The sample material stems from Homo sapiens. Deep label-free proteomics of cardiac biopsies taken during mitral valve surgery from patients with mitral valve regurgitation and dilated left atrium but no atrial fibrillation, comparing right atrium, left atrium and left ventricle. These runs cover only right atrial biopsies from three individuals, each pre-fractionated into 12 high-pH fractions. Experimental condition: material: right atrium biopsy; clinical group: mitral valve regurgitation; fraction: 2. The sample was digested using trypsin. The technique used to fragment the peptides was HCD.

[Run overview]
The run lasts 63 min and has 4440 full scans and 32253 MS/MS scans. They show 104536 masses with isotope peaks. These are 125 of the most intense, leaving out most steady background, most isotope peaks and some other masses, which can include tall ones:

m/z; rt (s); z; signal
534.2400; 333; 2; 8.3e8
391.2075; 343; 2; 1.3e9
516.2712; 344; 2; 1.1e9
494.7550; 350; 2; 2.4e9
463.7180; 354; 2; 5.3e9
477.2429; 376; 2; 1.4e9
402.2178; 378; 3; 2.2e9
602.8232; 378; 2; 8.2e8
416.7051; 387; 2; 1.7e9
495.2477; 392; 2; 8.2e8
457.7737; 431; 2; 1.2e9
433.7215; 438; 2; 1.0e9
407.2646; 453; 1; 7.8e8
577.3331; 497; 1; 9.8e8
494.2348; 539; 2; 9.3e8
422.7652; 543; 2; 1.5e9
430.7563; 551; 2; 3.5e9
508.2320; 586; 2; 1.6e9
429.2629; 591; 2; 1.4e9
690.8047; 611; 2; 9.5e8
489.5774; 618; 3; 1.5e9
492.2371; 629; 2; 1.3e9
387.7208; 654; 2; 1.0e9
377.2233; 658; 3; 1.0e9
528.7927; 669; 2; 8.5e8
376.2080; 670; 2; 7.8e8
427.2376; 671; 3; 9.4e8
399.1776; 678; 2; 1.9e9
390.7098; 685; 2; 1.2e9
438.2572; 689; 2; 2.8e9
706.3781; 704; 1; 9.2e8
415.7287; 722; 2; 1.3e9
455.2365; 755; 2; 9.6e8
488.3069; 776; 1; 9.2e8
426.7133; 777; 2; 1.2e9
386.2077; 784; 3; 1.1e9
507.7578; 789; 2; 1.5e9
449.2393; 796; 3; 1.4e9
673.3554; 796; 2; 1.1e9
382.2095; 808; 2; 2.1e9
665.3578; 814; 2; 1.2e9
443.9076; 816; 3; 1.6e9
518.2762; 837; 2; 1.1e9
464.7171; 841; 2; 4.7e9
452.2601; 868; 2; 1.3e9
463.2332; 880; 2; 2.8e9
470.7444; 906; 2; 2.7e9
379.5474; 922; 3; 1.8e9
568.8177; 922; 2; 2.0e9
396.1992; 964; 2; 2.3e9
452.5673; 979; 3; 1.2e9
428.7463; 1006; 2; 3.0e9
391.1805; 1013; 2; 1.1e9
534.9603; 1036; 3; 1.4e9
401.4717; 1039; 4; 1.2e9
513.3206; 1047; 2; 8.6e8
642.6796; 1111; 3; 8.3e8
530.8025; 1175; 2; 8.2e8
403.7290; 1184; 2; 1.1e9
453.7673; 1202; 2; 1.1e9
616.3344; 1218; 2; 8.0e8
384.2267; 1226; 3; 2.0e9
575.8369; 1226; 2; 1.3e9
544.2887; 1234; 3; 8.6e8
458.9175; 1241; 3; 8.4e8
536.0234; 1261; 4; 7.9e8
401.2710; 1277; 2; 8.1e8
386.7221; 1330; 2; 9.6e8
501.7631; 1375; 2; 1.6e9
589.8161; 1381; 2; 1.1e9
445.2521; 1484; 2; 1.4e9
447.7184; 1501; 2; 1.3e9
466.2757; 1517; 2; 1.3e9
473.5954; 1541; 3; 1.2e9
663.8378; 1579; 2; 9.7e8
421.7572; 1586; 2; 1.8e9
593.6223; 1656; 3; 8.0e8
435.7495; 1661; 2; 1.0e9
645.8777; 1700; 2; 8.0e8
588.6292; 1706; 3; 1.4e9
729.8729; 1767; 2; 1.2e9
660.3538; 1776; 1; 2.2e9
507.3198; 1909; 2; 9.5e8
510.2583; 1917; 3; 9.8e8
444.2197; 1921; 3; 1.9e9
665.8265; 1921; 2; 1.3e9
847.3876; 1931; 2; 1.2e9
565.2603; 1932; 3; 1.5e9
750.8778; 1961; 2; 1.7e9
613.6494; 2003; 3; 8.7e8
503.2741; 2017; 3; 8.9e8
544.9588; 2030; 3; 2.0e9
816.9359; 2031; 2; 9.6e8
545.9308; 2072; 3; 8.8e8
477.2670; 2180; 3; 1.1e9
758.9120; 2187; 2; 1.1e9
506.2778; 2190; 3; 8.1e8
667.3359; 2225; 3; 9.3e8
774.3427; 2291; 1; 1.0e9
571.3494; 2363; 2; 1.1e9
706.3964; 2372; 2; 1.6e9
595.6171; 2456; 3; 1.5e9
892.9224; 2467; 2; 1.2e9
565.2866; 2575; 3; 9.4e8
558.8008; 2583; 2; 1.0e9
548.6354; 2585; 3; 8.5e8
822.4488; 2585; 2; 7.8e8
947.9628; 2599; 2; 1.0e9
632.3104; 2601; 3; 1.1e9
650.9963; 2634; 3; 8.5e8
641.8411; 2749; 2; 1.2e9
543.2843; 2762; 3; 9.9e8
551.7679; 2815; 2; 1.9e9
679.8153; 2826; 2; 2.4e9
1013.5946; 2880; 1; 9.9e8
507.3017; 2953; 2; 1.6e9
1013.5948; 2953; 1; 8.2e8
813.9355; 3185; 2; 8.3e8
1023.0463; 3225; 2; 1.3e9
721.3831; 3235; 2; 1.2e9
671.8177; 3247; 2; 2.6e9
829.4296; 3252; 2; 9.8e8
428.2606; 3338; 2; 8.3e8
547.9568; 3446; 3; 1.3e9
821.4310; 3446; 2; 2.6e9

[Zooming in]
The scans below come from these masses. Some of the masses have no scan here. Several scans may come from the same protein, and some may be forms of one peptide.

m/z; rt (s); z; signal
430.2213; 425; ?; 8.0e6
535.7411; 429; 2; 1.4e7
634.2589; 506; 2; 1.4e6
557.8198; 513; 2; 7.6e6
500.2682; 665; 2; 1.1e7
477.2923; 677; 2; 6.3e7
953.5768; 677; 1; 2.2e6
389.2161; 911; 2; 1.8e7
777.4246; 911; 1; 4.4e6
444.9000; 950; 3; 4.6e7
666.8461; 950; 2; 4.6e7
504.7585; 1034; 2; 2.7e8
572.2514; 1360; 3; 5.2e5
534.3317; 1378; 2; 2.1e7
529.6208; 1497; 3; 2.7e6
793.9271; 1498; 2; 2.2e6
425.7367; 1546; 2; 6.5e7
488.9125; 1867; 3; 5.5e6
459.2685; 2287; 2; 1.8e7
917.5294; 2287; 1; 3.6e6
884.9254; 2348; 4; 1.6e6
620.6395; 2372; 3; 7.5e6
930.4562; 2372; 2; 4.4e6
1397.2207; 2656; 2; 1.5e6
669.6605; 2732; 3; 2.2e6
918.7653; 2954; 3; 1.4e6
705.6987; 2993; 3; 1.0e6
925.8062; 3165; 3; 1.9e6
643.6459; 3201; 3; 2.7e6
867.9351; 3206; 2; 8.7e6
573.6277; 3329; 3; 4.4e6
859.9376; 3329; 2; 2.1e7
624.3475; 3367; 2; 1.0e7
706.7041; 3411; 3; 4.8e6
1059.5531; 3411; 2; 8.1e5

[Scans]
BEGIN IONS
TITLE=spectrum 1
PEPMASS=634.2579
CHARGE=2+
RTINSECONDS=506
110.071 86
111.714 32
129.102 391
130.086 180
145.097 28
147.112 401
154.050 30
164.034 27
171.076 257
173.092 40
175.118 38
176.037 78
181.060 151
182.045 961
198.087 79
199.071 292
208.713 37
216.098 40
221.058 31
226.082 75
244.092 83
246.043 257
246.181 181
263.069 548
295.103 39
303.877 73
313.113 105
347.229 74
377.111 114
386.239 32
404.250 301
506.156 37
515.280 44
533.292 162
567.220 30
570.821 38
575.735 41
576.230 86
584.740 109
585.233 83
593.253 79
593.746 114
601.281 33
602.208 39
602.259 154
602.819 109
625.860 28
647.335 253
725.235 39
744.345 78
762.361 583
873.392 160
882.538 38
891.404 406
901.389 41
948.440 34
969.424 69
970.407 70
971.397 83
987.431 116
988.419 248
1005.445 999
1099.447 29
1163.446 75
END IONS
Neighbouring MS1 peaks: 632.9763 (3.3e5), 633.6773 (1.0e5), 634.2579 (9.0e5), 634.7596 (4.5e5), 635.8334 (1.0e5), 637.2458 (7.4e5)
Ranking:
* DM[Oxidation]NEDNEGTVK	very strong, 99%
Assignments: y1-H2O (129.10), y1-NH3 (130.09), y1 (147.11), b2-CH4SO (199.07), internal-NE-CO (216.10), internal-NE-H2O (226.08), internal-NE (244.09), y2 (246.18), b2 (263.07), b3-CH4SO (313.11), y3 (347.23), b3 (377.11), y4-H2O (386.24), y4 (404.25), b4 (506.16), y5-H2O (515.28), y5 (533.29), precursor-CH4SO++ (602.26), y6 (647.34), y7-H2O (744.35), y7 (762.36), y8-H2O (873.39), y8 (891.40), y9-H2O (987.43), y9-NH3 (988.42), y9 (1005.45)

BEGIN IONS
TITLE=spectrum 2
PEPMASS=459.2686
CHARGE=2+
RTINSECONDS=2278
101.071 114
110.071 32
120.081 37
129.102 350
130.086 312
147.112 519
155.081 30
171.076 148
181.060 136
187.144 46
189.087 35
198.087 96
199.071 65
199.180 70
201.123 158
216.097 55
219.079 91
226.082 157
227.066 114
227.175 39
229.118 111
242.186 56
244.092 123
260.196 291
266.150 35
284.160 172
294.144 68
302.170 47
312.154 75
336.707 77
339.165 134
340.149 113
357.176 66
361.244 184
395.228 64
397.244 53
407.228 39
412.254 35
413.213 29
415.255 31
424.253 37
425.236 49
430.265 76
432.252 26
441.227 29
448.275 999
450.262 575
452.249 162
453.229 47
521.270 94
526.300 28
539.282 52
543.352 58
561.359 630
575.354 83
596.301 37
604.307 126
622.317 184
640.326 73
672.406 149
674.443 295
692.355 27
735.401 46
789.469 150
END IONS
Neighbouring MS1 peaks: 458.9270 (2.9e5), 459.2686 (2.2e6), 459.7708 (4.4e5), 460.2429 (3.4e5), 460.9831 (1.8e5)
Ranking:
* QDLLSTLK	strong, 95%
Assignments: a1 (101.07), y1-H2O (129.10), y1-NH3 (130.09), y1 (147.11), internal-ST-H2O (171.08), internal-ST (189.09), internal-LL-CO (199.18), internal-LS (201.12), a2 (216.10), b2-H2O (226.08), b2-NH3 (227.07), internal-LL (227.18), internal-DL (229.12), y2-H2O (242.19), b2 (244.09), y2 (260.20), internal-LST-H2O (284.16), internal-LST (302.17), b3-H2O (339.17), b3-NH3 (340.15), b3 (357.18), y3 (361.24), internal-LLST (415.26), y4-H2O (430.27), y4 (448.28), precursor-H2O++ (450.26), b4-H2O (452.25), b4-NH3 (453.23), b5-H2O (539.28), y5-H2O (543.35), y5 (561.36), b6-H2O (640.33), y6 (674.44), y7 (789.47)

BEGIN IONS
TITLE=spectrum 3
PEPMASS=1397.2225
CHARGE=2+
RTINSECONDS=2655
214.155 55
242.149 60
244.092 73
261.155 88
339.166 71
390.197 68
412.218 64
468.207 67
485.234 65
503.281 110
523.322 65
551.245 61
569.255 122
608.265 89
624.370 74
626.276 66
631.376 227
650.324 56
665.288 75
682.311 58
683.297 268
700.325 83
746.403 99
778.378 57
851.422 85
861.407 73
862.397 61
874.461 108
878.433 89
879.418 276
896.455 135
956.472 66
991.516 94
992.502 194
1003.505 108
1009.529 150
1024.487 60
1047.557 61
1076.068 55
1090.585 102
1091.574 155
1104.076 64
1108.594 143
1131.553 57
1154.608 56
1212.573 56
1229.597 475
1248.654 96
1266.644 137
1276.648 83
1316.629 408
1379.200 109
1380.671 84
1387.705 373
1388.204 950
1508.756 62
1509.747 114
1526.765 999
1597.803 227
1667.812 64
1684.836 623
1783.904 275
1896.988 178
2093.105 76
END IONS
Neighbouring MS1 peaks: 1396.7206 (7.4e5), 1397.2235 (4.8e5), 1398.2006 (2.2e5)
Ranking:
* QLNETGGPVLVSAPISPEEQDKLENK isolated at M+1	very strong, 99%
Assignments: a2 (214.16), b2 (242.15), internal-NE (244.09), y2 (261.16), b3-NH3 (339.17), y3 (390.20), b4-NH3 (468.21), b4 (485.23), y4 (503.28), b5-NH3 (569.26), b6-NH3 (626.28), y5 (631.38), b7-H2O (682.31), b7-NH3 (683.30), b7 (700.33), y6 (746.40), y7 (874.46), b9-H2O (878.43), b9-NH3 (879.42), b10-H2O (991.52), b10-NH3 (992.50), y8 (1003.51), b10 (1009.53), b11-H2O (1090.59), b11-NH3 (1091.57), y21++ (1104.08), b11 (1108.59), y22++ (1154.61), y10-NH3 (1212.57), y10 (1229.60), b13-H2O (1248.65), y11 (1316.63), precursor-H2O++ (1387.71), precursor-NH3++ (1388.20), y13-H2O (1508.76), y13-NH3 (1509.75), y13 (1526.77), y14 (1597.80), y15-NH3 (1667.81), y15 (1684.84), y16 (1783.90), y17 (1896.99), y19 (2093.11)

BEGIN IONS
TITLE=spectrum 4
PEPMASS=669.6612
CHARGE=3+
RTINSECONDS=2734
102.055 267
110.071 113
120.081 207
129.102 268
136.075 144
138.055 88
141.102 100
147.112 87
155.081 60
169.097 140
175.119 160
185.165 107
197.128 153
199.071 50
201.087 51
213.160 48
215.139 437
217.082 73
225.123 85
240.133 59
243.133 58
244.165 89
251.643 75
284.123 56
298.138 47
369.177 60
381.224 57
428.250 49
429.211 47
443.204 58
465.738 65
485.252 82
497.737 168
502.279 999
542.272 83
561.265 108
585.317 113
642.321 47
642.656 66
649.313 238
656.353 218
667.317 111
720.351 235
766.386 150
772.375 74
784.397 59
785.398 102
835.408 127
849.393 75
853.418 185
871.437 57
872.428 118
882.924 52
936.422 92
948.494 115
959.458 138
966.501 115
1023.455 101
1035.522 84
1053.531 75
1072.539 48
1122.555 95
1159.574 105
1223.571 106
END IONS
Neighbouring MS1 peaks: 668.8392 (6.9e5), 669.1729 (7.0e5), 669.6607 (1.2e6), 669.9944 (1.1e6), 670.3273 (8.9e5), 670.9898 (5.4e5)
Ranking:
* ELGFTHVSLSSEAM[Oxidation]PMVR	very strong, 99%
Assignments: a1 (102.06), Imm-H (110.07), Imm-F (120.08), y1 (175.12), internal-SE-H2O (199.07), internal-EA (201.09), a2 (215.14), internal-SE (217.08), b2-H2O (225.12), b2 (243.13), y4++ (251.64), b4-H2O (429.21), internal-GFTH (443.20), y4-NH3 (485.25), y4 (502.28), y5-CH4SO (585.32), y5 (649.31), y6-CH4SO (656.35), b6-H2O (667.32), y6 (720.35), b7-H2O (766.39), b7 (784.40), y7-CH4SO (785.40), y7 (849.39), b8-H2O (853.42), y8-CH4SO (872.43), y16++ (882.92), y8 (936.42), y9-CH4SO (959.46), b9-H2O (966.50), y9 (1023.46), b10-H2O (1053.53), y10-CH4SO (1072.54), y11-CH4SO (1159.57), y11 (1223.57)

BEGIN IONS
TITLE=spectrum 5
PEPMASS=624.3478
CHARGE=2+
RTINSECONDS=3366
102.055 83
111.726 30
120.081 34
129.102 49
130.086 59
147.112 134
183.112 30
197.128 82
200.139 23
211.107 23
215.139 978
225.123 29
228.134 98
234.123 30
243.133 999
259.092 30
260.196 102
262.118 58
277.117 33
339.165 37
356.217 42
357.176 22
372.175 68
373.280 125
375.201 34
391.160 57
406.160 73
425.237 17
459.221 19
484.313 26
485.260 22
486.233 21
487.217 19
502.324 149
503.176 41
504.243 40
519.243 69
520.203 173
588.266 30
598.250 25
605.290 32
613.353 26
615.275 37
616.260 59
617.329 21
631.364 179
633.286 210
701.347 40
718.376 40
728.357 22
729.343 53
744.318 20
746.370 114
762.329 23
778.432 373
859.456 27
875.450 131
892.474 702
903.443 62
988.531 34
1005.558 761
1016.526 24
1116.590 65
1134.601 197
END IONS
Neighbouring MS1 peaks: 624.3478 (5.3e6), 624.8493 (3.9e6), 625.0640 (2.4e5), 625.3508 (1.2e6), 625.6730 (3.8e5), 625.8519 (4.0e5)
Ranking:
* LEINFEELLK	very strong, 99%
Assignments: Imm-E (102.06), Imm-F (120.08), y1-H2O (129.10), y1-NH3 (130.09), y1 (147.11), internal-IN-CO (200.14), a2 (215.14), b2-H2O (225.12), internal-IN (228.13), internal-NF-CO (234.12), b2 (243.13), internal-EE (259.09), y2 (260.20), internal-NF (262.12), internal-FE (277.12), internal-EIN-H2O (339.17), b3 (356.22), internal-EIN (357.18), internal-EEL (372.18), y3 (373.28), internal-INF (375.20), internal-NFE (391.16), internal-FEE (406.16), y4-H2O (484.31), internal-EELL (485.26), y4 (502.32), internal-EINF (504.24), internal-FEEL (519.24), internal-NFEE (520.20), y5-H2O (613.35), b5 (617.33), y5 (631.36), a6 (718.38), b6-H2O (728.36), b6-NH3 (729.34), b6 (746.37), y6 (778.43), y7-NH3 (875.45), y7 (892.47), y8-NH3 (988.53), y8 (1005.56), y9-H2O (1116.59), y9 (1134.60)

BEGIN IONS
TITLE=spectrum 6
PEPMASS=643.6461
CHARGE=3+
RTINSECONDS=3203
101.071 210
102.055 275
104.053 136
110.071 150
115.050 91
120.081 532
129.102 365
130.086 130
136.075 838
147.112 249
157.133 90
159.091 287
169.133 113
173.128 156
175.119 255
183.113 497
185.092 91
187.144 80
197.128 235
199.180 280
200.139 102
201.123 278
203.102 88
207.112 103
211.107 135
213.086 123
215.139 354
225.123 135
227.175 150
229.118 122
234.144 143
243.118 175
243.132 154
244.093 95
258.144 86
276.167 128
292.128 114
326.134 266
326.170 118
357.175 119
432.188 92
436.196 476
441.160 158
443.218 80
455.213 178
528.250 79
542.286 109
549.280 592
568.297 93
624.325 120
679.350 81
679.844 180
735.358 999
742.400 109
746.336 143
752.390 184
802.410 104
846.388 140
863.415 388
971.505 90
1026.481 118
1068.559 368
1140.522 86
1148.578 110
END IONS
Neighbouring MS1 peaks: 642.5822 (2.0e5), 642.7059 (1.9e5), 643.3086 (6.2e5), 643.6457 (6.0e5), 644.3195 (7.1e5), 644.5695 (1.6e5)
Ranking:
* ELETLTTNYQWLC[Carbamidomethyl]TR isolated at M+1	very strong, 99%
Assignments: Imm-Q (101.07), a1 (102.06), Imm-Y (136.08), Imm-W (159.09), y1 (175.12), internal-TT-H2O (185.09), internal-TT (203.10), a2 (215.14), b2-H2O (225.12), b2 (243.13), y2 (276.17), internal-YQ (292.13), y3 (436.20), b4-H2O (455.21), y4 (549.28), b5-H2O (568.30), y5 (735.36), y6-NH3 (846.39), y6 (863.42), y7 (1026.48), y8 (1140.52)

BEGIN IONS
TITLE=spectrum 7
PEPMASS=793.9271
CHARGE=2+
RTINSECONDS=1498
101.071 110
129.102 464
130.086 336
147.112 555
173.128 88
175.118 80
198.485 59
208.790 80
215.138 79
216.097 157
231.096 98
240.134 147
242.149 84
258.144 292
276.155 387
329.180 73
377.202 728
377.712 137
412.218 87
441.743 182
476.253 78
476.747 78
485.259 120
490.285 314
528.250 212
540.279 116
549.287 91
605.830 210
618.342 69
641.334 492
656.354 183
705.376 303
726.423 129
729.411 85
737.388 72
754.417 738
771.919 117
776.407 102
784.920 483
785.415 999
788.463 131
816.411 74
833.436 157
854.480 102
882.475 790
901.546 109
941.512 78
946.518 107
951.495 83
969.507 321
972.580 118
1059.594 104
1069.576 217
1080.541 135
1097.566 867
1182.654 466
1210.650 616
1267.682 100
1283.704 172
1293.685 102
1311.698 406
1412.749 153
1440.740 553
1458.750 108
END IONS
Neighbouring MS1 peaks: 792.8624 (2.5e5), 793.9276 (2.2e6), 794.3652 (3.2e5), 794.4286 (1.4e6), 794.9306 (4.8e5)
Ranking:
* RNQELLQSQLTEK	very strong, 99%
Assignments: Imm-Q (101.07), y1-H2O (129.10), y1-NH3 (130.09), y1 (147.11), internal-LT (215.14), internal-QS (216.10), internal-TE (231.10), internal-LQ (242.15), y2-H2O (258.14), y2 (276.16), internal-LQS (329.18), y3 (377.20), b6++ (377.71), b7++ (441.74), b8-H2O++ (476.25), b8-NH3++ (476.75), b8++ (485.26), y4 (490.29), b4 (528.25), b9-H2O++ (540.28), b9++ (549.29), b10++ (605.83), y5 (618.34), b5 (641.33), b11++ (656.35), y6 (705.38), a6 (726.42), b6-NH3 (737.39), b6 (754.42), precursor-H2O++ (784.92), precursor-NH3++ (785.42), y7-NH3 (816.41), y7 (833.44), a7 (854.48), b7 (882.48), a8 (941.51), y8 (946.52), b8-H2O (951.50), b8 (969.51), y9 (1059.59), a9 (1069.58), b9-NH3 (1080.54), b9 (1097.57), a10 (1182.65), b10 (1210.65), a11 (1283.70), b11-H2O (1293.69), b11 (1311.70), a12 (1412.75), b12 (1440.74)

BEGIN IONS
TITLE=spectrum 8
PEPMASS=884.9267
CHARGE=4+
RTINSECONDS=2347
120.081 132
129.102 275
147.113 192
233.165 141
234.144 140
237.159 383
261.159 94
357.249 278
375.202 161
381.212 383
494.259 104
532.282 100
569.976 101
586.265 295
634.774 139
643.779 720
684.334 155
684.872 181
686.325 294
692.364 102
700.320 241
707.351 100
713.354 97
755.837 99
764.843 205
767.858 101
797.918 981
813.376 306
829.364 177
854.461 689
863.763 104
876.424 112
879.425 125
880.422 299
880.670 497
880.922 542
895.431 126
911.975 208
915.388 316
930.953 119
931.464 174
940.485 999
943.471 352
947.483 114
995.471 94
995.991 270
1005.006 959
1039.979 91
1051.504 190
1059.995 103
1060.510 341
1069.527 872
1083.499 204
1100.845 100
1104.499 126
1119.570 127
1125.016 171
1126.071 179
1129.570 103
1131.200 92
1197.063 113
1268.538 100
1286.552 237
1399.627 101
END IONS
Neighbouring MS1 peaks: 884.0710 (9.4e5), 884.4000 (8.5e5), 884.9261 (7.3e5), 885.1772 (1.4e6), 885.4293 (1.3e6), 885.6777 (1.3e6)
Ranking: unknown

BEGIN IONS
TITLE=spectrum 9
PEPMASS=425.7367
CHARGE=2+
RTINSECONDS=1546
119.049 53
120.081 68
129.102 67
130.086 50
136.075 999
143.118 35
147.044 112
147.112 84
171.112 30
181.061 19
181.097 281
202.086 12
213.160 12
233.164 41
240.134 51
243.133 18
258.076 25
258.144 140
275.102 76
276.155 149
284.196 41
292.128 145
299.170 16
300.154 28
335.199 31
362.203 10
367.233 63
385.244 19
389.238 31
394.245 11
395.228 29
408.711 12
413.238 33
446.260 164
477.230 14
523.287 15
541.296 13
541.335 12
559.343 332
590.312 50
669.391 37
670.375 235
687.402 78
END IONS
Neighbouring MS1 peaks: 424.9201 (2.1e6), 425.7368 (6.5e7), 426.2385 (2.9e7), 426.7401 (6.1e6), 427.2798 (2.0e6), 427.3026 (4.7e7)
Ranking:
* YQLGIEK	very strong, 99%
Assignments: y1-H2O (129.10), y1-NH3 (130.09), Imm-Y (136.08), internal-LG-CO (143.12), y1 (147.11), internal-LG (171.11), internal-IE (243.13), y2-H2O (258.14), b2-NH3 (275.10), y2 (276.16), internal-LGI (284.20), b2 (292.13), internal-QLG (299.17), internal-GIE (300.15), y6-H2O++ (335.20), y3 (389.24), internal-LGIE (413.24), y4 (446.26), y5-H2O (541.34), y5 (559.34), y6-H2O (669.39), y6-NH3 (670.38), y6 (687.40)

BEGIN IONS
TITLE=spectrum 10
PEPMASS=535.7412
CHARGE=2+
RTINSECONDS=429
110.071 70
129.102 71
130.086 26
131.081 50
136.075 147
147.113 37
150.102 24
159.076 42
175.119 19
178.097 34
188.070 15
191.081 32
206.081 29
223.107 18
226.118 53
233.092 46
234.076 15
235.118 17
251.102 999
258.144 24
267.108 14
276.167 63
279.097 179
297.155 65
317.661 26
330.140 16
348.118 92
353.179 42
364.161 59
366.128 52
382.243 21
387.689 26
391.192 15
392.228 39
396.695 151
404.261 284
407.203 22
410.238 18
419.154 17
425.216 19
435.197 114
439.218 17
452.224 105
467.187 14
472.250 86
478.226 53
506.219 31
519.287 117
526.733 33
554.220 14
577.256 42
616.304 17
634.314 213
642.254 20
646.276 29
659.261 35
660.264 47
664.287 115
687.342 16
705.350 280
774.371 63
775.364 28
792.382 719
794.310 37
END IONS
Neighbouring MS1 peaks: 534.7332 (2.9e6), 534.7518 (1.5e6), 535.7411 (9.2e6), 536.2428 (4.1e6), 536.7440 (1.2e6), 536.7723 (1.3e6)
Ranking:
* DYSADDTRK	very strong, 99%
Assignments: y1-H2O (129.10), y1-NH3 (130.09), internal-SA-CO (131.08), Imm-Y (136.08), y1 (147.11), internal-SA (159.08), a2 (251.10), b2 (279.10), y5++ (317.66), b3-H2O (348.12), y6++ (353.18), b3 (366.13), y7-H2O++ (387.69), y7++ (396.70), y3 (404.26), b4-H2O (419.15), y8++ (478.23), y4 (519.29), precursor-H2O++ (526.73), y5-H2O (616.30), y5 (634.31), y6-H2O (687.34), y6 (705.35), y7-H2O (774.37), y7 (792.38)

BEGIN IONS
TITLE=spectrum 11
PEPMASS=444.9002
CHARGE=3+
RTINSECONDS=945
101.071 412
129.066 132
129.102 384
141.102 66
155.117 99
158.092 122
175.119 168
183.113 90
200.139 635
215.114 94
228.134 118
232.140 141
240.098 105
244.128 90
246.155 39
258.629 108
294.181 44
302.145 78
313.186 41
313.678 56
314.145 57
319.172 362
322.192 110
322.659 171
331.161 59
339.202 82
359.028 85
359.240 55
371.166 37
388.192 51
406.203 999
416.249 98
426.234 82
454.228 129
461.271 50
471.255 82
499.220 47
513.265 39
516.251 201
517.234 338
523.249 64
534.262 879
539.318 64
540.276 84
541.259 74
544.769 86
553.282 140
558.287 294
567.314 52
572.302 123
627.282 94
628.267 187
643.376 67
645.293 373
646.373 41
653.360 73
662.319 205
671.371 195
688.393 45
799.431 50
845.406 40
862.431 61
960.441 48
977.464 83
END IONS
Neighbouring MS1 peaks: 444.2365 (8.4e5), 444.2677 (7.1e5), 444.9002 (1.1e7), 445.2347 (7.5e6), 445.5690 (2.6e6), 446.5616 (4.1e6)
Ranking:
* NIKDSLQQSSGR	very strong, 99%
Assignments: Imm-Q (101.07), y1-NH3 (158.09), y1 (175.12), a2 (200.14), y2-NH3 (215.11), b2 (228.13), y2 (232.14), internal-KD (244.13), y5-H2O++ (258.63), y3-NH3 (302.15), y3 (319.17), y6-H2O++ (322.66), internal-KDS (331.16), b3-NH3 (339.20), y4-H2O (388.19), y4 (406.20), b4-NH3 (454.23), b4 (471.26), y5-H2O (516.25), y5-NH3 (517.23), y5 (534.26), b5-H2O (540.28), b5-NH3 (541.26), y10-NH3++ (544.77), y10++ (553.28), b5 (558.29), a6 (643.38), y6-NH3 (645.29), b6-H2O (653.36), y6 (662.32), b6 (671.37), b7 (799.43), y8-NH3 (845.41), y8 (862.43), y9-NH3 (960.44), y9 (977.46)

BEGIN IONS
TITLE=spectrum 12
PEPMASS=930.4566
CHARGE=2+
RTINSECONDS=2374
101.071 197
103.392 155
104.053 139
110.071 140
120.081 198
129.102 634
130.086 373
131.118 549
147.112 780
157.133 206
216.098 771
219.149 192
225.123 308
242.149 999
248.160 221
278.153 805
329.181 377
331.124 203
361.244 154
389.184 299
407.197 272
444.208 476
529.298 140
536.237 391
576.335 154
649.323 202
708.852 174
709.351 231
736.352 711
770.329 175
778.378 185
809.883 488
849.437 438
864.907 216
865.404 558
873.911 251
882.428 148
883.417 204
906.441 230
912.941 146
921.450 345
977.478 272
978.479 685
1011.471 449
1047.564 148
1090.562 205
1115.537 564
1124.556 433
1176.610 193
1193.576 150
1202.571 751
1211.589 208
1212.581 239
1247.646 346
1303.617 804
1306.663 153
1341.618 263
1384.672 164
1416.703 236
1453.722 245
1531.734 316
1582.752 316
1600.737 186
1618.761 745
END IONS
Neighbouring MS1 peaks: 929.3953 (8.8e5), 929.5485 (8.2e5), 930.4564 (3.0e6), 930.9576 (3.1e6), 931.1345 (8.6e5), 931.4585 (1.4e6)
Ranking:
* IQSDLTSHEISLEEMK	very strong, 99%
Assignments: Imm-Q (101.07), Imm-M (104.05), Imm-H (110.07), y1-H2O (129.10), y1-NH3 (130.09), y1 (147.11), internal-QS (216.10), b2-NH3 (225.12), b2 (242.15), y2 (278.15), b3 (329.18), internal-QSD (331.12), y3-H2O (389.18), y3 (407.20), b4 (444.21), y4 (536.24), y5 (649.32), y12++ (708.85), y12++ iso1 (709.35), y6 (736.35), y14++ (809.88), y7 (849.44), y15-H2O++ (864.91), b8-NH3 (865.40), y15++ (873.91), b8 (882.43), precursor-H2O++ (921.45), y8 (978.48), b9 (1011.47), y9 (1115.54), b10 (1124.56), b11-H2O (1193.58), y10 (1202.57), b11 (1211.59), y11 (1303.62), b12-H2O (1306.66), y12 (1416.70), b13 (1453.72), y13 (1531.73), b14 (1582.75), y14-H2O (1600.74), y14 (1618.76)

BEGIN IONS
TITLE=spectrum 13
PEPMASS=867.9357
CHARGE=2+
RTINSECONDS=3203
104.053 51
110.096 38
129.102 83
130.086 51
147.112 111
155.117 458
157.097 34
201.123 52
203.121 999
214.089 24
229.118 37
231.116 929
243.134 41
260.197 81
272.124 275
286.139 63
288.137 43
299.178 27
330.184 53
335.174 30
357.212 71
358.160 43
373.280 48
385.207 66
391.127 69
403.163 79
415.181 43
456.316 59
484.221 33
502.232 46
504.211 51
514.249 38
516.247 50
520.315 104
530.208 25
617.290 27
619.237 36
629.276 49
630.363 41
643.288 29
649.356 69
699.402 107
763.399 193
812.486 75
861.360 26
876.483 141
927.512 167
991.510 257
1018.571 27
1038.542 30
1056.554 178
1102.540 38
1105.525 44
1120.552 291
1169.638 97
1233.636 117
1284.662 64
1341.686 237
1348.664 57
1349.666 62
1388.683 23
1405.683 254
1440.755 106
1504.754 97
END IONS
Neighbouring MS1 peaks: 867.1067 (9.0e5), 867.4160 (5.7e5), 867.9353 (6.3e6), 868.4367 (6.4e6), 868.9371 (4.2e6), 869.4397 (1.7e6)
Ranking:
* VMVGDLEDINEM[Oxidation]IIK	very strong, 99%
Assignments: Imm-M (104.05), y1-H2O (129.10), y1-NH3 (130.09), y1 (147.11), internal-VG (157.10), internal-DL-CO (201.12), a2 (203.12), internal-DL (229.12), b2 (231.12), internal-LE (243.13), y2 (260.20), internal-VGD (272.12), internal-GDL (286.14), internal-MVG (288.14), b3 (330.18), internal-DLE (358.16), y3 (373.28), internal-VGDL (385.21), internal-NEM[Oxidation] (391.13), internal-MVGD (403.16), internal-GDLE (415.18), y4-CH4SO (456.32), b5-H2O (484.22), b5 (502.23), internal-INEM[Oxidation] (504.21), y4 (520.32), y5 (649.36), y6-CH4SO (699.40), y6 (763.40), y7-CH4SO (812.49), y7 (876.48), y8-CH4SO (927.51), y8 (991.51), y9-CH4SO (1056.55), y9-H2O (1102.54), y9 (1120.55), y10-CH4SO (1169.64), y10 (1233.64), y11-CH4SO (1284.66), y12-CH4SO (1341.69), y11 (1348.66), y11 iso1 (1349.67), y12 (1405.68), y13-CH4SO (1440.76), y13 (1504.75)

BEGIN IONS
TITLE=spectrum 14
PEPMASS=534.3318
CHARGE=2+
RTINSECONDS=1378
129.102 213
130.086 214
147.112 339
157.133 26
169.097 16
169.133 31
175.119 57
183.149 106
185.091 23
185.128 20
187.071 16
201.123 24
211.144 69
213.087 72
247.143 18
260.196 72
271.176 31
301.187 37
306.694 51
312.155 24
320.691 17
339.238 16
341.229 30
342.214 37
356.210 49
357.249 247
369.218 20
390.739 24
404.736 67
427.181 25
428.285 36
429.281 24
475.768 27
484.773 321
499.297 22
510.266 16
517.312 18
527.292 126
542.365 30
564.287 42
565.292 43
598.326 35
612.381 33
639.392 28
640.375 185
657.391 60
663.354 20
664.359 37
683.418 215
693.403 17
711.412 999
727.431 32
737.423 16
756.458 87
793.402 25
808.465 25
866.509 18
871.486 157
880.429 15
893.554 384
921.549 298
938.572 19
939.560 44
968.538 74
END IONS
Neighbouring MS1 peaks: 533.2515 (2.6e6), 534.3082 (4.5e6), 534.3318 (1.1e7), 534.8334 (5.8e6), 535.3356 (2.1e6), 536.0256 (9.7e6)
Ranking:
* ALRGEIAPLK	very strong, 99%
Assignments: y1-H2O (129.10), y1-NH3 (130.09), y1 (147.11), a2 (157.13), internal-AP (169.10), internal-PL-CO (183.15), b2 (185.13), internal-GE (187.07), internal-PL (211.14), y2 (260.20), b6++ (320.69), y3-H2O (339.24), b3 (341.23), b7++ (356.21), y3 (357.25), b8++ (404.74), y4 (428.29), a5 (499.30), b5-NH3 (510.27), b5 (527.29), a6 (612.38), b6 (640.38), a7 (683.42), b7-H2O (693.40), b7 (711.41), y7 (727.43), b8 (808.47), y8-NH3 (866.51), a9 (893.55), b9 (921.55)
Another precursor seems to contribute: VPDVDIKGPK/2 at m/z 534.31, with y3 (301.19), b3 (312.16), y4 (429.28), y5 (542.37), y6 (657.39), y7 (756.46), y8 (871.49), y9 (968.54)

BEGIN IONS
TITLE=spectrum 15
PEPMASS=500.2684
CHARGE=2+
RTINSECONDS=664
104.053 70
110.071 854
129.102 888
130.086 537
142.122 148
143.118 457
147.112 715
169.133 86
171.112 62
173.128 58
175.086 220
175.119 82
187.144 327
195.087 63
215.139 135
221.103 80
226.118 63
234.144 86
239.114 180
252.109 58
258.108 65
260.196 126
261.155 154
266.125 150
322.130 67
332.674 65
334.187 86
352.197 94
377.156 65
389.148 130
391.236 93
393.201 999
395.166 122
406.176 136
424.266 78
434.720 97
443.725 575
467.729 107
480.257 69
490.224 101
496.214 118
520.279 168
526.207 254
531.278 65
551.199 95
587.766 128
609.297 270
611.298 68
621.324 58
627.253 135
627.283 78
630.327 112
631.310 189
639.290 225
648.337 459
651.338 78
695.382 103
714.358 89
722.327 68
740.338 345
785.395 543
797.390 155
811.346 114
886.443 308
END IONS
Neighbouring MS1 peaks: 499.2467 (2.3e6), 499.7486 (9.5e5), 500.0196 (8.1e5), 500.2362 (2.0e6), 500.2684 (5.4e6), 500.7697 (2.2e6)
Ranking:
* ITHQEMIK	very strong, 99%
Assignments: Imm-M (104.05), Imm-H (110.07), y1-H2O (129.10), y1-NH3 (130.09), y1 (147.11), a2 (187.14), b2 (215.14), internal-TH-H2O (221.10), internal-TH (239.11), internal-QE (258.11), y2 (260.20), internal-HQ (266.13), b3-H2O (334.19), b3 (352.20), internal-HQE-H2O (377.16), internal-QEM (389.15), y3 (391.24), y6++ (393.20), internal-HQE (395.17), y7-H2O++ (434.72), y7++ (443.73), b4 (480.26), internal-THQE (496.21), y4 (520.28), internal-HQEM (526.21), b5 (609.30), y5-H2O (630.33), y5-NH3 (631.31), y5 (648.34), b6-H2O (722.33), b6 (740.34), y6 (785.40), y7 (886.44)

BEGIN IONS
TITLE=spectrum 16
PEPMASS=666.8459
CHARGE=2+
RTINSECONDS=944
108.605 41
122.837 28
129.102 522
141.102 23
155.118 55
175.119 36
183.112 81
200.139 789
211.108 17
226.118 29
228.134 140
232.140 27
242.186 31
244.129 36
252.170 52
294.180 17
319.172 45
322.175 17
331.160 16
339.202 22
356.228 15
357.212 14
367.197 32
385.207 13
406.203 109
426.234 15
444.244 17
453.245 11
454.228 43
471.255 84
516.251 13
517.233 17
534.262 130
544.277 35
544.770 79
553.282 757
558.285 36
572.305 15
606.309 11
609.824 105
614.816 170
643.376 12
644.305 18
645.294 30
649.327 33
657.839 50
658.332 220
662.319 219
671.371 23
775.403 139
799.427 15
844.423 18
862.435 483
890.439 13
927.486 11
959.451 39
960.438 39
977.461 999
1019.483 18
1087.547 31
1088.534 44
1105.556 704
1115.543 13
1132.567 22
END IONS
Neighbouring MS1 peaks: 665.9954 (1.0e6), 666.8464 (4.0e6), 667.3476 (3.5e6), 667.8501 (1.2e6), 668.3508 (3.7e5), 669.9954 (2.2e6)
Same neutral mass as scan 11, at another charge and at about the same time. The peaks in common include scan 11's y2, y3, y4, y5, y6, y8, y9 and y10++.
Ranking:
* NIKDSLQQSSGR	very strong, 99%
Assignments: y1 (175.12), a2 (200.14), b2-NH3 (211.11), b2 (228.13), y2 (232.14), internal-IK (242.19), internal-KD (244.13), y3 (319.17), internal-KDS (331.16), b3-NH3 (339.20), b3 (356.23), internal-IKD (357.21), y4 (406.20), internal-IKDS (444.24), b4-H2O (453.25), b4-NH3 (454.23), b4 (471.26), y5-H2O (516.25), y5-NH3 (517.23), y5 (534.26), y10-H2O++ (544.28), y10-NH3++ (544.77), y10++ (553.28), b5 (558.29), y11++ (609.82), a6 (643.38), y6-H2O (644.31), y6-NH3 (645.29), precursor-H2O++ (657.84), precursor-NH3++ (658.33), y6 (662.32), b6 (671.37), y7 (775.40), b7 (799.43), y8-H2O (844.42), y8 (862.44), b8 (927.49), y9-H2O (959.45), y9-NH3 (960.44), y9 (977.46), y10-H2O (1087.55), y10-NH3 (1088.53), y10 (1105.56)

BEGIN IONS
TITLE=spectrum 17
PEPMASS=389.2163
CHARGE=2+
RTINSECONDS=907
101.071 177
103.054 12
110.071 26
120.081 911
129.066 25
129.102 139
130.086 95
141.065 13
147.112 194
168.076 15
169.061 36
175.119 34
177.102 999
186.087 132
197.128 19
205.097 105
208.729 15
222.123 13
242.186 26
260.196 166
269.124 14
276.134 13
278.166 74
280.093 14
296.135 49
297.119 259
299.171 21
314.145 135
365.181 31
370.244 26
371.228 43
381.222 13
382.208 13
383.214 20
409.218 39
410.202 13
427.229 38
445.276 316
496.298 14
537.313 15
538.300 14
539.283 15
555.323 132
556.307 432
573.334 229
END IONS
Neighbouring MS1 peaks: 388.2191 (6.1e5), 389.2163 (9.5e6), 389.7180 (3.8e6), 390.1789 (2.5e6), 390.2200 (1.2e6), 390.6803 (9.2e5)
Ranking:
* GFQGQLK	strong, 90%
Assignments: Imm-Q (101.07), Imm-F (120.08), y1-H2O (129.10), y1-NH3 (130.09), y1 (147.11), a2 (177.10), internal-QG (186.09), b2 (205.10), y2-H2O (242.19), y2 (260.20), internal-FQ (276.13), internal-GQL (299.17), internal-QGQ (314.15), y3-H2O (370.24), y3-NH3 (371.23), internal-QGQL (427.23), y4 (445.28), y5-NH3 (556.31), y5 (573.33)

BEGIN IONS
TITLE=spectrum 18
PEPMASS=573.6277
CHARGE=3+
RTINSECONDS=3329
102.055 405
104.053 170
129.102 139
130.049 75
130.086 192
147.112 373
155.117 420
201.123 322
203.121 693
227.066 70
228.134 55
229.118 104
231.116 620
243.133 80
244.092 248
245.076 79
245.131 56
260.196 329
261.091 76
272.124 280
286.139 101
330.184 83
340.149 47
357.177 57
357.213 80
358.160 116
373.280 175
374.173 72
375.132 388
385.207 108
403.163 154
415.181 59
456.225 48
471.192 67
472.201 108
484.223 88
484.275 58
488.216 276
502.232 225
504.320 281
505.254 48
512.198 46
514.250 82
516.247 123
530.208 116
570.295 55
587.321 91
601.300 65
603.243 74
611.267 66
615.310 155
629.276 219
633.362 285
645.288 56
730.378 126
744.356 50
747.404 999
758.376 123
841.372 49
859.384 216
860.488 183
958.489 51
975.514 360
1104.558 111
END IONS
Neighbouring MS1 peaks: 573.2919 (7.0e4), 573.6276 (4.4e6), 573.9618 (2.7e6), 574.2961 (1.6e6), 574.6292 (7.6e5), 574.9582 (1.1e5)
Relative to scan 13, the neutral mass is about 16.00 Da lighter. Recurring here: scan 13's b2, b3, b5, y1, y2 and y3. Shifted by that mass: that scan's y4 to 504.32, y5 to 633.36, y6 to 747.40, y7 to 860.49, y8 to 975.51.
Ranking:
* VMVGDLEDINEMIIK	very strong, 99%
Assignments: Imm-E (102.06), Imm-M (104.05), y1-H2O (129.10), y1-NH3 (130.09), y1 (147.11), internal-DL-CO (201.12), a2 (203.12), internal-ED-H2O (227.07), internal-IN (228.13), internal-DL (229.12), b2 (231.12), internal-LE (243.13), internal-NE (244.09), internal-ED (245.08), internal-MI (245.13), y2 (260.20), internal-EM (261.09), internal-VGD (272.12), internal-GDL (286.14), b3 (330.18), internal-DLE-H2O (340.15), internal-INE (357.18), internal-DLE (358.16), y3 (373.28), internal-EMI (374.17), internal-NEM (375.13), internal-VGDL (385.21), internal-MVGD (403.16), internal-GDLE (415.18), internal-EDIN (472.20), b5-H2O (484.22), internal-INEM (488.22), b5 (502.23), y4 (504.32), a6 (587.32), b6 (615.31), y5 (633.36), y6-NH3 (730.38), b7 (744.36), y6 (747.40), b8-H2O (841.37), b8 (859.38), y7 (860.49), y8-NH3 (958.49), y8 (975.51), y9 (1104.56)

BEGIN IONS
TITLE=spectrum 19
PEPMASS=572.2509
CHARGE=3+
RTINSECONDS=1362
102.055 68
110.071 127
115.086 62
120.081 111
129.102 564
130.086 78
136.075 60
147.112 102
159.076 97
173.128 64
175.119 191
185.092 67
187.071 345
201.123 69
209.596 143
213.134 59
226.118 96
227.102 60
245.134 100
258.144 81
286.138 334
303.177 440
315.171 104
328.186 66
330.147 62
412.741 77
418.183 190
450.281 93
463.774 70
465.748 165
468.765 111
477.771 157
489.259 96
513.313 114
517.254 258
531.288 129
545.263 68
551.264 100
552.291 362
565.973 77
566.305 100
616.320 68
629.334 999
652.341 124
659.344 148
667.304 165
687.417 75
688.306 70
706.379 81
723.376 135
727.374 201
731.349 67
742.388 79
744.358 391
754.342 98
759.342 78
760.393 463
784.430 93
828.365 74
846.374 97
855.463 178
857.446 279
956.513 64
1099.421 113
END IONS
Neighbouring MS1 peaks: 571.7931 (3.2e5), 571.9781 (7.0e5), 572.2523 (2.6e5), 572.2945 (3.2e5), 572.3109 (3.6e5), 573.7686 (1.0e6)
Ranking:
* RNM[Oxidation]VVDDDSPEMYK	very strong, 99%
Assignments: Imm-E (102.06), y1-H2O (129.10), y1-NH3 (130.09), Imm-Y (136.08), y1 (147.11), b3++ (209.60), b3 (418.18), a4 (489.26), b4 (517.25), b5 (616.32), y5 (667.30), b6 (731.35), y6 (754.34), b7-H2O (828.37), b7 (846.37), y9 (1099.42)

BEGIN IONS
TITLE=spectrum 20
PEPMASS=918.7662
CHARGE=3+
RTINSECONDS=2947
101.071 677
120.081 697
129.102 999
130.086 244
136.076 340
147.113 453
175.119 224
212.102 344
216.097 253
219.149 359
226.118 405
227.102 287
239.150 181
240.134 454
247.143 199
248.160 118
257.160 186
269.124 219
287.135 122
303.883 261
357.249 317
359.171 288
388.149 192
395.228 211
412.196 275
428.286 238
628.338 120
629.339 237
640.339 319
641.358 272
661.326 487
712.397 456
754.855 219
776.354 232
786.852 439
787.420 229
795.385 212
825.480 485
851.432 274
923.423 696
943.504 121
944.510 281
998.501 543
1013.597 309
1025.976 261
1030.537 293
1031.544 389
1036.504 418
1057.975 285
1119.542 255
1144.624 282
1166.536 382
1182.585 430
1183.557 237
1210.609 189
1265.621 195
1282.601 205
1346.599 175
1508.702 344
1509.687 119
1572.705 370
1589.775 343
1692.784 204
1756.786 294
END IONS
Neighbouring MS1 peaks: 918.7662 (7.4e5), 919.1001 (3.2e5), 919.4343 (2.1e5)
Ranking:
* ASQKPQPNFPSPEYM[Oxidation]IFDHEFTK	very strong, 99%
Assignments: Imm-Q (101.07), Imm-F (120.08), y1-H2O (129.10), y1-NH3 (130.09), Imm-Y (136.08), y1 (147.11), y2 (248.16), b3-H2O (269.12), b3 (287.14), internal-PNF (359.17), y3 (395.23), b6 (640.34), y5 (661.33), y12-CH4SO++ (754.86), y6 (776.35), y12++ (786.85), b8 (851.43), y7 (923.42), b9 (998.50), y17-CH4SO++ (1025.98), y8 (1036.50), y17++ (1057.98), y9-CH4SO (1119.54), b11 (1182.59), y10-CH4SO (1282.60), y10 (1346.60), y12-CH4SO (1508.70), y12 (1572.71), y14-CH4SO (1692.78), y14 (1756.79)

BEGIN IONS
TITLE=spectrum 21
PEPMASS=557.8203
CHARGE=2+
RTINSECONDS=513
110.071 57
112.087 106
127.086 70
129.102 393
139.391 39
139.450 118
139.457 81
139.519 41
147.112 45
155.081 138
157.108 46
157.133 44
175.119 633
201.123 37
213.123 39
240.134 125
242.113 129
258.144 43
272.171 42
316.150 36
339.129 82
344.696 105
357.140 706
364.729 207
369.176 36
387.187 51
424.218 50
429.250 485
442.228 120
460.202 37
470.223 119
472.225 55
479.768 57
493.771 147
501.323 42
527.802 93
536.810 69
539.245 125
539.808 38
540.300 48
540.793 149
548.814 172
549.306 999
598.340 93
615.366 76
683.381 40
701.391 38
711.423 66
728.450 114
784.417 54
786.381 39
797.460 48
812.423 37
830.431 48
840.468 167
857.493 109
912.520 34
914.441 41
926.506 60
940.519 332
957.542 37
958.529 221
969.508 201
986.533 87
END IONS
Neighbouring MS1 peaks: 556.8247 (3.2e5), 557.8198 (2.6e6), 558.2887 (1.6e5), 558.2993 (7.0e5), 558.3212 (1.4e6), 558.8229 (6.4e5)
Ranking:
* KEELNAVRR	very strong, 99%
Assignments: Imm-R-NH3 (112.09), y1-H2O (157.11), y1 (175.12), b2-H2O (240.13), b2 (258.14), y6++ (364.73), b3-H2O (369.18), b3 (387.19), y7++ (429.25), y8++ (493.77), y4 (501.32), precursor-H2O++ (548.81), precursor-NH3++ (549.31), y5-NH3 (598.34), y5 (615.37), y6-NH3 (711.42), y6 (728.45), b7 (784.42), y7-NH3 (840.47), y7 (857.49), a8 (912.52), b8 (940.52), y8-NH3 (969.51), y8 (986.53)

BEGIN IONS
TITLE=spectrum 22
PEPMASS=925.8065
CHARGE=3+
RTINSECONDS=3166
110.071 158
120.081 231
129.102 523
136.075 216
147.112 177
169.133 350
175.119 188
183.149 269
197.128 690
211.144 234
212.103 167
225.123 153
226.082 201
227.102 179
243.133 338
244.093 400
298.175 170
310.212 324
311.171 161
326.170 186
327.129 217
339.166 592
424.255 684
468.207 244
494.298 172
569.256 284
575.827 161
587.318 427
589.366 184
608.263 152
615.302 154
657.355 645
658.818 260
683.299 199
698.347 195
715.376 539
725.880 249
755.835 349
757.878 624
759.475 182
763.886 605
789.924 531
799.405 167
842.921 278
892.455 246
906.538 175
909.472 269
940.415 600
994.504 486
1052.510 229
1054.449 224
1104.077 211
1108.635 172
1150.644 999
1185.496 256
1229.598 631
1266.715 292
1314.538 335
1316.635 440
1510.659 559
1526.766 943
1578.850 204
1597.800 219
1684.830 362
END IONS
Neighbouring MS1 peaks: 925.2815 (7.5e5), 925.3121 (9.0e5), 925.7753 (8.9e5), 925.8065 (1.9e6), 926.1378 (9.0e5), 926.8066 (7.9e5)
Ranking:
* [Gln->pyro-Glu]-QLNETGGPVLVSAPISPEEQDKLENK	very strong, 99%
Assignments: y1-H2O (129.10), y1 (147.11), a2 (197.13), internal-GGP (212.10), b2 (225.12), internal-PIS (298.18), internal-PVL (310.21), a3 (311.17), b3 (339.17), b4 (468.21), b5 (569.26), b6-H2O (608.26), y10++ (615.30), y11++ (658.82), b7 (683.30), y13++ (763.89), y14++ (799.41), y15++ (842.92), y16++ (892.46), y21++ (1104.08), y10 (1229.60), y11 (1316.64), y13 (1526.77), y14 (1597.80), y15 (1684.83)
Another precursor seems to contribute: LEVPVEMNPEGYMTSR/2 at m/z 926.43, with y1 (175.12), b2 (243.13), y8 (940.42), y10 (1185.50), y11 (1314.54), y13 (1510.66)

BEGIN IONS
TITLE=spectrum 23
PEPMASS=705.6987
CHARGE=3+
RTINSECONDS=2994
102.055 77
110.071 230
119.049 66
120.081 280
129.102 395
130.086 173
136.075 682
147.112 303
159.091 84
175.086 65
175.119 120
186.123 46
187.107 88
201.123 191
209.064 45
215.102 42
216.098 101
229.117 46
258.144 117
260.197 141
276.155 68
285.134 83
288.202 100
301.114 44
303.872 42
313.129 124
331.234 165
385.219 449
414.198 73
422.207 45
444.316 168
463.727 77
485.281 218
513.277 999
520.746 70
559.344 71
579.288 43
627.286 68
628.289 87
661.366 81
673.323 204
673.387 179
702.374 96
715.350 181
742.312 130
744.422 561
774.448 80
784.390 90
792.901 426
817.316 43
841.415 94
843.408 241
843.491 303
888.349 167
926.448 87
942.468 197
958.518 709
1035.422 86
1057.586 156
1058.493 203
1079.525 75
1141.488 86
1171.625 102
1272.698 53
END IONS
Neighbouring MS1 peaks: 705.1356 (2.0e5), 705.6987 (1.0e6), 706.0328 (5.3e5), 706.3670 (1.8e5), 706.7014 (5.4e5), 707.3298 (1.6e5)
Ranking:
* DLRQW[Oxidation]QTNVDVANDLALK	strong, 90%
Assignments: y1-H2O (129.10), y1-NH3 (130.09), y1 (147.11), Imm-W (159.09), internal-VD-CO (187.11), a2 (201.12), internal-VD (215.10), internal-TN (216.10), b2 (229.12), y2 (260.20), internal-AND (301.11), y3 (331.23), b3 (385.22), internal-ANDL (414.20), b6++ (422.21), y4 (444.32), b7-H2O++ (463.73), a4 (485.28), b4 (513.28), b8-H2O++ (520.75), y5 (559.34), b9++ (579.29), b10-NH3++ (628.29), y6 (673.39), b5 (715.35), y7 (744.42), y14-H2O++ (792.90), b6 (843.41), y8 (843.49), b7-H2O (926.45), y9 (958.52), y10 (1057.59), b8 (1058.49), y11 (1171.63)

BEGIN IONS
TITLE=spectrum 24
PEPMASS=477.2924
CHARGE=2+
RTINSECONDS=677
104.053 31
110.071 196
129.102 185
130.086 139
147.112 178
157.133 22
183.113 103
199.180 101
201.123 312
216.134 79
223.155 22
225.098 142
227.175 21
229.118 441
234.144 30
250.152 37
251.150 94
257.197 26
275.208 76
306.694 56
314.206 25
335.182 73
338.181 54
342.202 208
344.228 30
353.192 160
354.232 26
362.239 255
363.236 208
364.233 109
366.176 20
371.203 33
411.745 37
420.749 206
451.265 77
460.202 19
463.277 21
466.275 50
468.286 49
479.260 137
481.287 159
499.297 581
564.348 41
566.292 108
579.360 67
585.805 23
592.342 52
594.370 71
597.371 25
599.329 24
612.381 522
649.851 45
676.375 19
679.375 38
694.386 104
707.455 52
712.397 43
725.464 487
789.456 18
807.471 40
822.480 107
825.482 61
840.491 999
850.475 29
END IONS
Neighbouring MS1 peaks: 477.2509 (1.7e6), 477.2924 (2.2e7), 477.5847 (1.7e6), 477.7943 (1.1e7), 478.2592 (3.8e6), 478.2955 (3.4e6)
Ranking:
* IDIIHSKK	very strong, 99%
Assignments: Imm-H (110.07), y1-H2O (129.10), y1-NH3 (130.09), y1 (147.11), internal-II-CO (199.18), a2 (201.12), internal-SK (216.13), internal-IH-CO (223.16), internal-HS (225.10), internal-II (227.18), b2 (229.12), y4++ (250.15), internal-IH (251.15), y2-H2O (257.20), y2 (275.21), y5++ (306.69), a3 (314.21), internal-HSK-H2O (335.18), internal-IHS (338.18), b3 (342.20), y3-H2O (344.23), internal-HSK (353.19), y6-H2O++ (354.23), y3 (362.24), y6++ (363.24), internal-IIH (364.23), y7-H2O++ (411.75), y7++ (420.75), internal-IIHS (451.27), internal-IHSK (466.28), precursor-H2O++ (468.29), internal-DIIH (479.26), y4-H2O (481.29), y4 (499.30), a5 (564.35), b5 (592.34), y5-H2O (594.37), y5 (612.38), b6 (679.38), y6-H2O (707.46), y6 (725.46), b7-H2O (789.46), b7 (807.47), y7-H2O (822.48), y7 (840.49)

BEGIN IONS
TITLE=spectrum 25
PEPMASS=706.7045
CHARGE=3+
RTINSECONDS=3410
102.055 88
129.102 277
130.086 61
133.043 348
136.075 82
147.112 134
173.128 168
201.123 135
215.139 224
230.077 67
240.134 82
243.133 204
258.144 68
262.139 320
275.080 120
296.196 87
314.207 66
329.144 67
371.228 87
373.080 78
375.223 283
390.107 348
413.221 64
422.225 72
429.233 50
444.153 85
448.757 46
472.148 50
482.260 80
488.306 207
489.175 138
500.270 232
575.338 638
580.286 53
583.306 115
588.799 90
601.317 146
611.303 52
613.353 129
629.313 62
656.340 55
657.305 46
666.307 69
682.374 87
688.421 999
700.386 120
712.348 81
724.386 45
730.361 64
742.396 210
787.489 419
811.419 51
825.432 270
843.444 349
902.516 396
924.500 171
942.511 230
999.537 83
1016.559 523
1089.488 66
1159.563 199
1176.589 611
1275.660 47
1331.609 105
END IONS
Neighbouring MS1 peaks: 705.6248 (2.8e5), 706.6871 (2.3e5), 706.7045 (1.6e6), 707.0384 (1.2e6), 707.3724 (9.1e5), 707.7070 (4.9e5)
Ranking:
* IEKELETVC[Carbamidomethyl]NDVLSLLDK	very strong, 99%
Assignments: Imm-E (102.06), y1-H2O (129.10), y1-NH3 (130.09), Imm-C(cam) (133.04), y1 (147.11), internal-TV-CO (173.13), internal-TV (201.12), a2 (215.14), internal-ND (230.08), internal-EK-H2O (240.13), b2 (243.13), internal-EK (258.14), y2 (262.14), internal-C[Carbamidomethyl]N (275.08), internal-LSL-H2O (296.20), internal-LSL (314.21), internal-NDV (329.14), b3 (371.23), y3 (375.22), internal-C[Carbamidomethyl]ND (390.11), b7-H2O++ (413.22), b7++ (422.23), internal-SLLD (429.23), b4-H2O (482.26), y4 (488.31), internal-VC[Carbamidomethyl]ND (489.18), b4 (500.27), y5 (575.34), y10-NH3++ (580.29), y10++ (588.80), b5 (613.35), b11-H2O++ (657.31), b11++ (666.31), y6 (688.42), b6-H2O (724.39), b6 (742.40), y7 (787.49), b7-H2O (825.43), b7 (843.44), y8 (902.52), b8-H2O (924.50), b8 (942.51), y9-NH3 (999.54), y9 (1016.56), y10-NH3 (1159.56), y10 (1176.59), y11 (1275.66), b11 (1331.61)

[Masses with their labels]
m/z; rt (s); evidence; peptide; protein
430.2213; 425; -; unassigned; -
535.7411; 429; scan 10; DYSADDTRK; DMD
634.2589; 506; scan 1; DM[Oxidation]NEDNEGTVK; DMD
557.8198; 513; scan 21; KEELNAVRR; DMD
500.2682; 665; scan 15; ITHQEMIK; APIP
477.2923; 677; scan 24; IDIIHSKK; DMD
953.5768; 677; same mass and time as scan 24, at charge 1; IDIIHSKK; DMD
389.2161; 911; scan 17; GFQGQLK; OPLAH
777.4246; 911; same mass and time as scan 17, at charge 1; GFQGQLK; OPLAH
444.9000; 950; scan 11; NIKDSLQQSSGR; DMD
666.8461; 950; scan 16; NIKDSLQQSSGR; DMD
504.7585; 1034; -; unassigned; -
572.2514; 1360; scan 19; RNM[Oxidation]VVDDDSPEMYK; NEXN
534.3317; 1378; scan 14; ALRGEIAPLK; DMD
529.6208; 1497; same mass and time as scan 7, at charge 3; RNQELLQSQLTEK; USO1
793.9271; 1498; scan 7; RNQELLQSQLTEK; USO1
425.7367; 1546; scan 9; YQLGIEK; DMD
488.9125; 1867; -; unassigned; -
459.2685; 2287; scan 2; QDLLSTLK; DMD (or a close relative)
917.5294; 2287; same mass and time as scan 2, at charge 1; QDLLSTLK; DMD (or a close relative)
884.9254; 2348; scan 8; unassigned; -
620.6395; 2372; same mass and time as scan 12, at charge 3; IQSDLTSHEISLEEMK; DMD
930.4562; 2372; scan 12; IQSDLTSHEISLEEMK; DMD
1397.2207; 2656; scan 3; QLNETGGPVLVSAPISPEEQDKLENK isolated at M+1; DMD
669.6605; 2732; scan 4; ELGFTHVSLSSEAM[Oxidation]PMVR; OPLAH
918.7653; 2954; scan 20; ASQKPQPNFPSPEYM[Oxidation]IFDHEFTK; USO1
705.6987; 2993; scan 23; DLRQW[Oxidation]QTNVDVANDLALK; DMD
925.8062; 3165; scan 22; [Gln->pyro-Glu]-QLNETGGPVLVSAPISPEEQDKLENK; DMD
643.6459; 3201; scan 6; ELETLTTNYQWLC[Carbamidomethyl]TR isolated at M+1; DMD
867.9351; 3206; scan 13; VMVGDLEDINEM[Oxidation]IIK; DMD
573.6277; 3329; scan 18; VMVGDLEDINEMIIK; DMD
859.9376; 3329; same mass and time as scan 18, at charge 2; VMVGDLEDINEMIIK; DMD
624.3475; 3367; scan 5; LEINFEELLK; NEXN
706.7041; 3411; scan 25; IEKELETVC[Carbamidomethyl]NDVLSLLDK; YWHAH
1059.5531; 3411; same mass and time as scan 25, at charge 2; IEKELETVC[Carbamidomethyl]NDVLSLLDK; YWHAH

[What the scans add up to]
- Scans 1, 2, 3, 6, 9, 10, 11, 12, 13, 14, 16, 18, 21, 22, 23 and 24: 13 peptides of Dystrophin (DMD, P11532). These scans cover residues 205-211, 625-632, 1239-1253, 1413-1428, 1815-1825, 1923-1931, 2040-2059, 2269-2294, 2498-2512, 2629-2646, 2650-2658 and 2980-2989 of its 3685 residues. 1 of the peptides could also come from a close relative.
- Scans 4 and 17: 2 peptides of 5-oxoprolinase (OPLAH, O14841). These scans cover residues 210-227 and 255-261 of its 1288 residues.
- Scans 5 and 19: 2 peptides of Nexilin (NEXN, Q0ZGT2). These scans cover residues 349-362 and 374-383 of its 675 residues.
- Scans 7 and 20: 2 peptides of General vesicular transport factor p115 (USO1, O60763). These scans cover residues 593-615 and 744-756 of its 962 residues.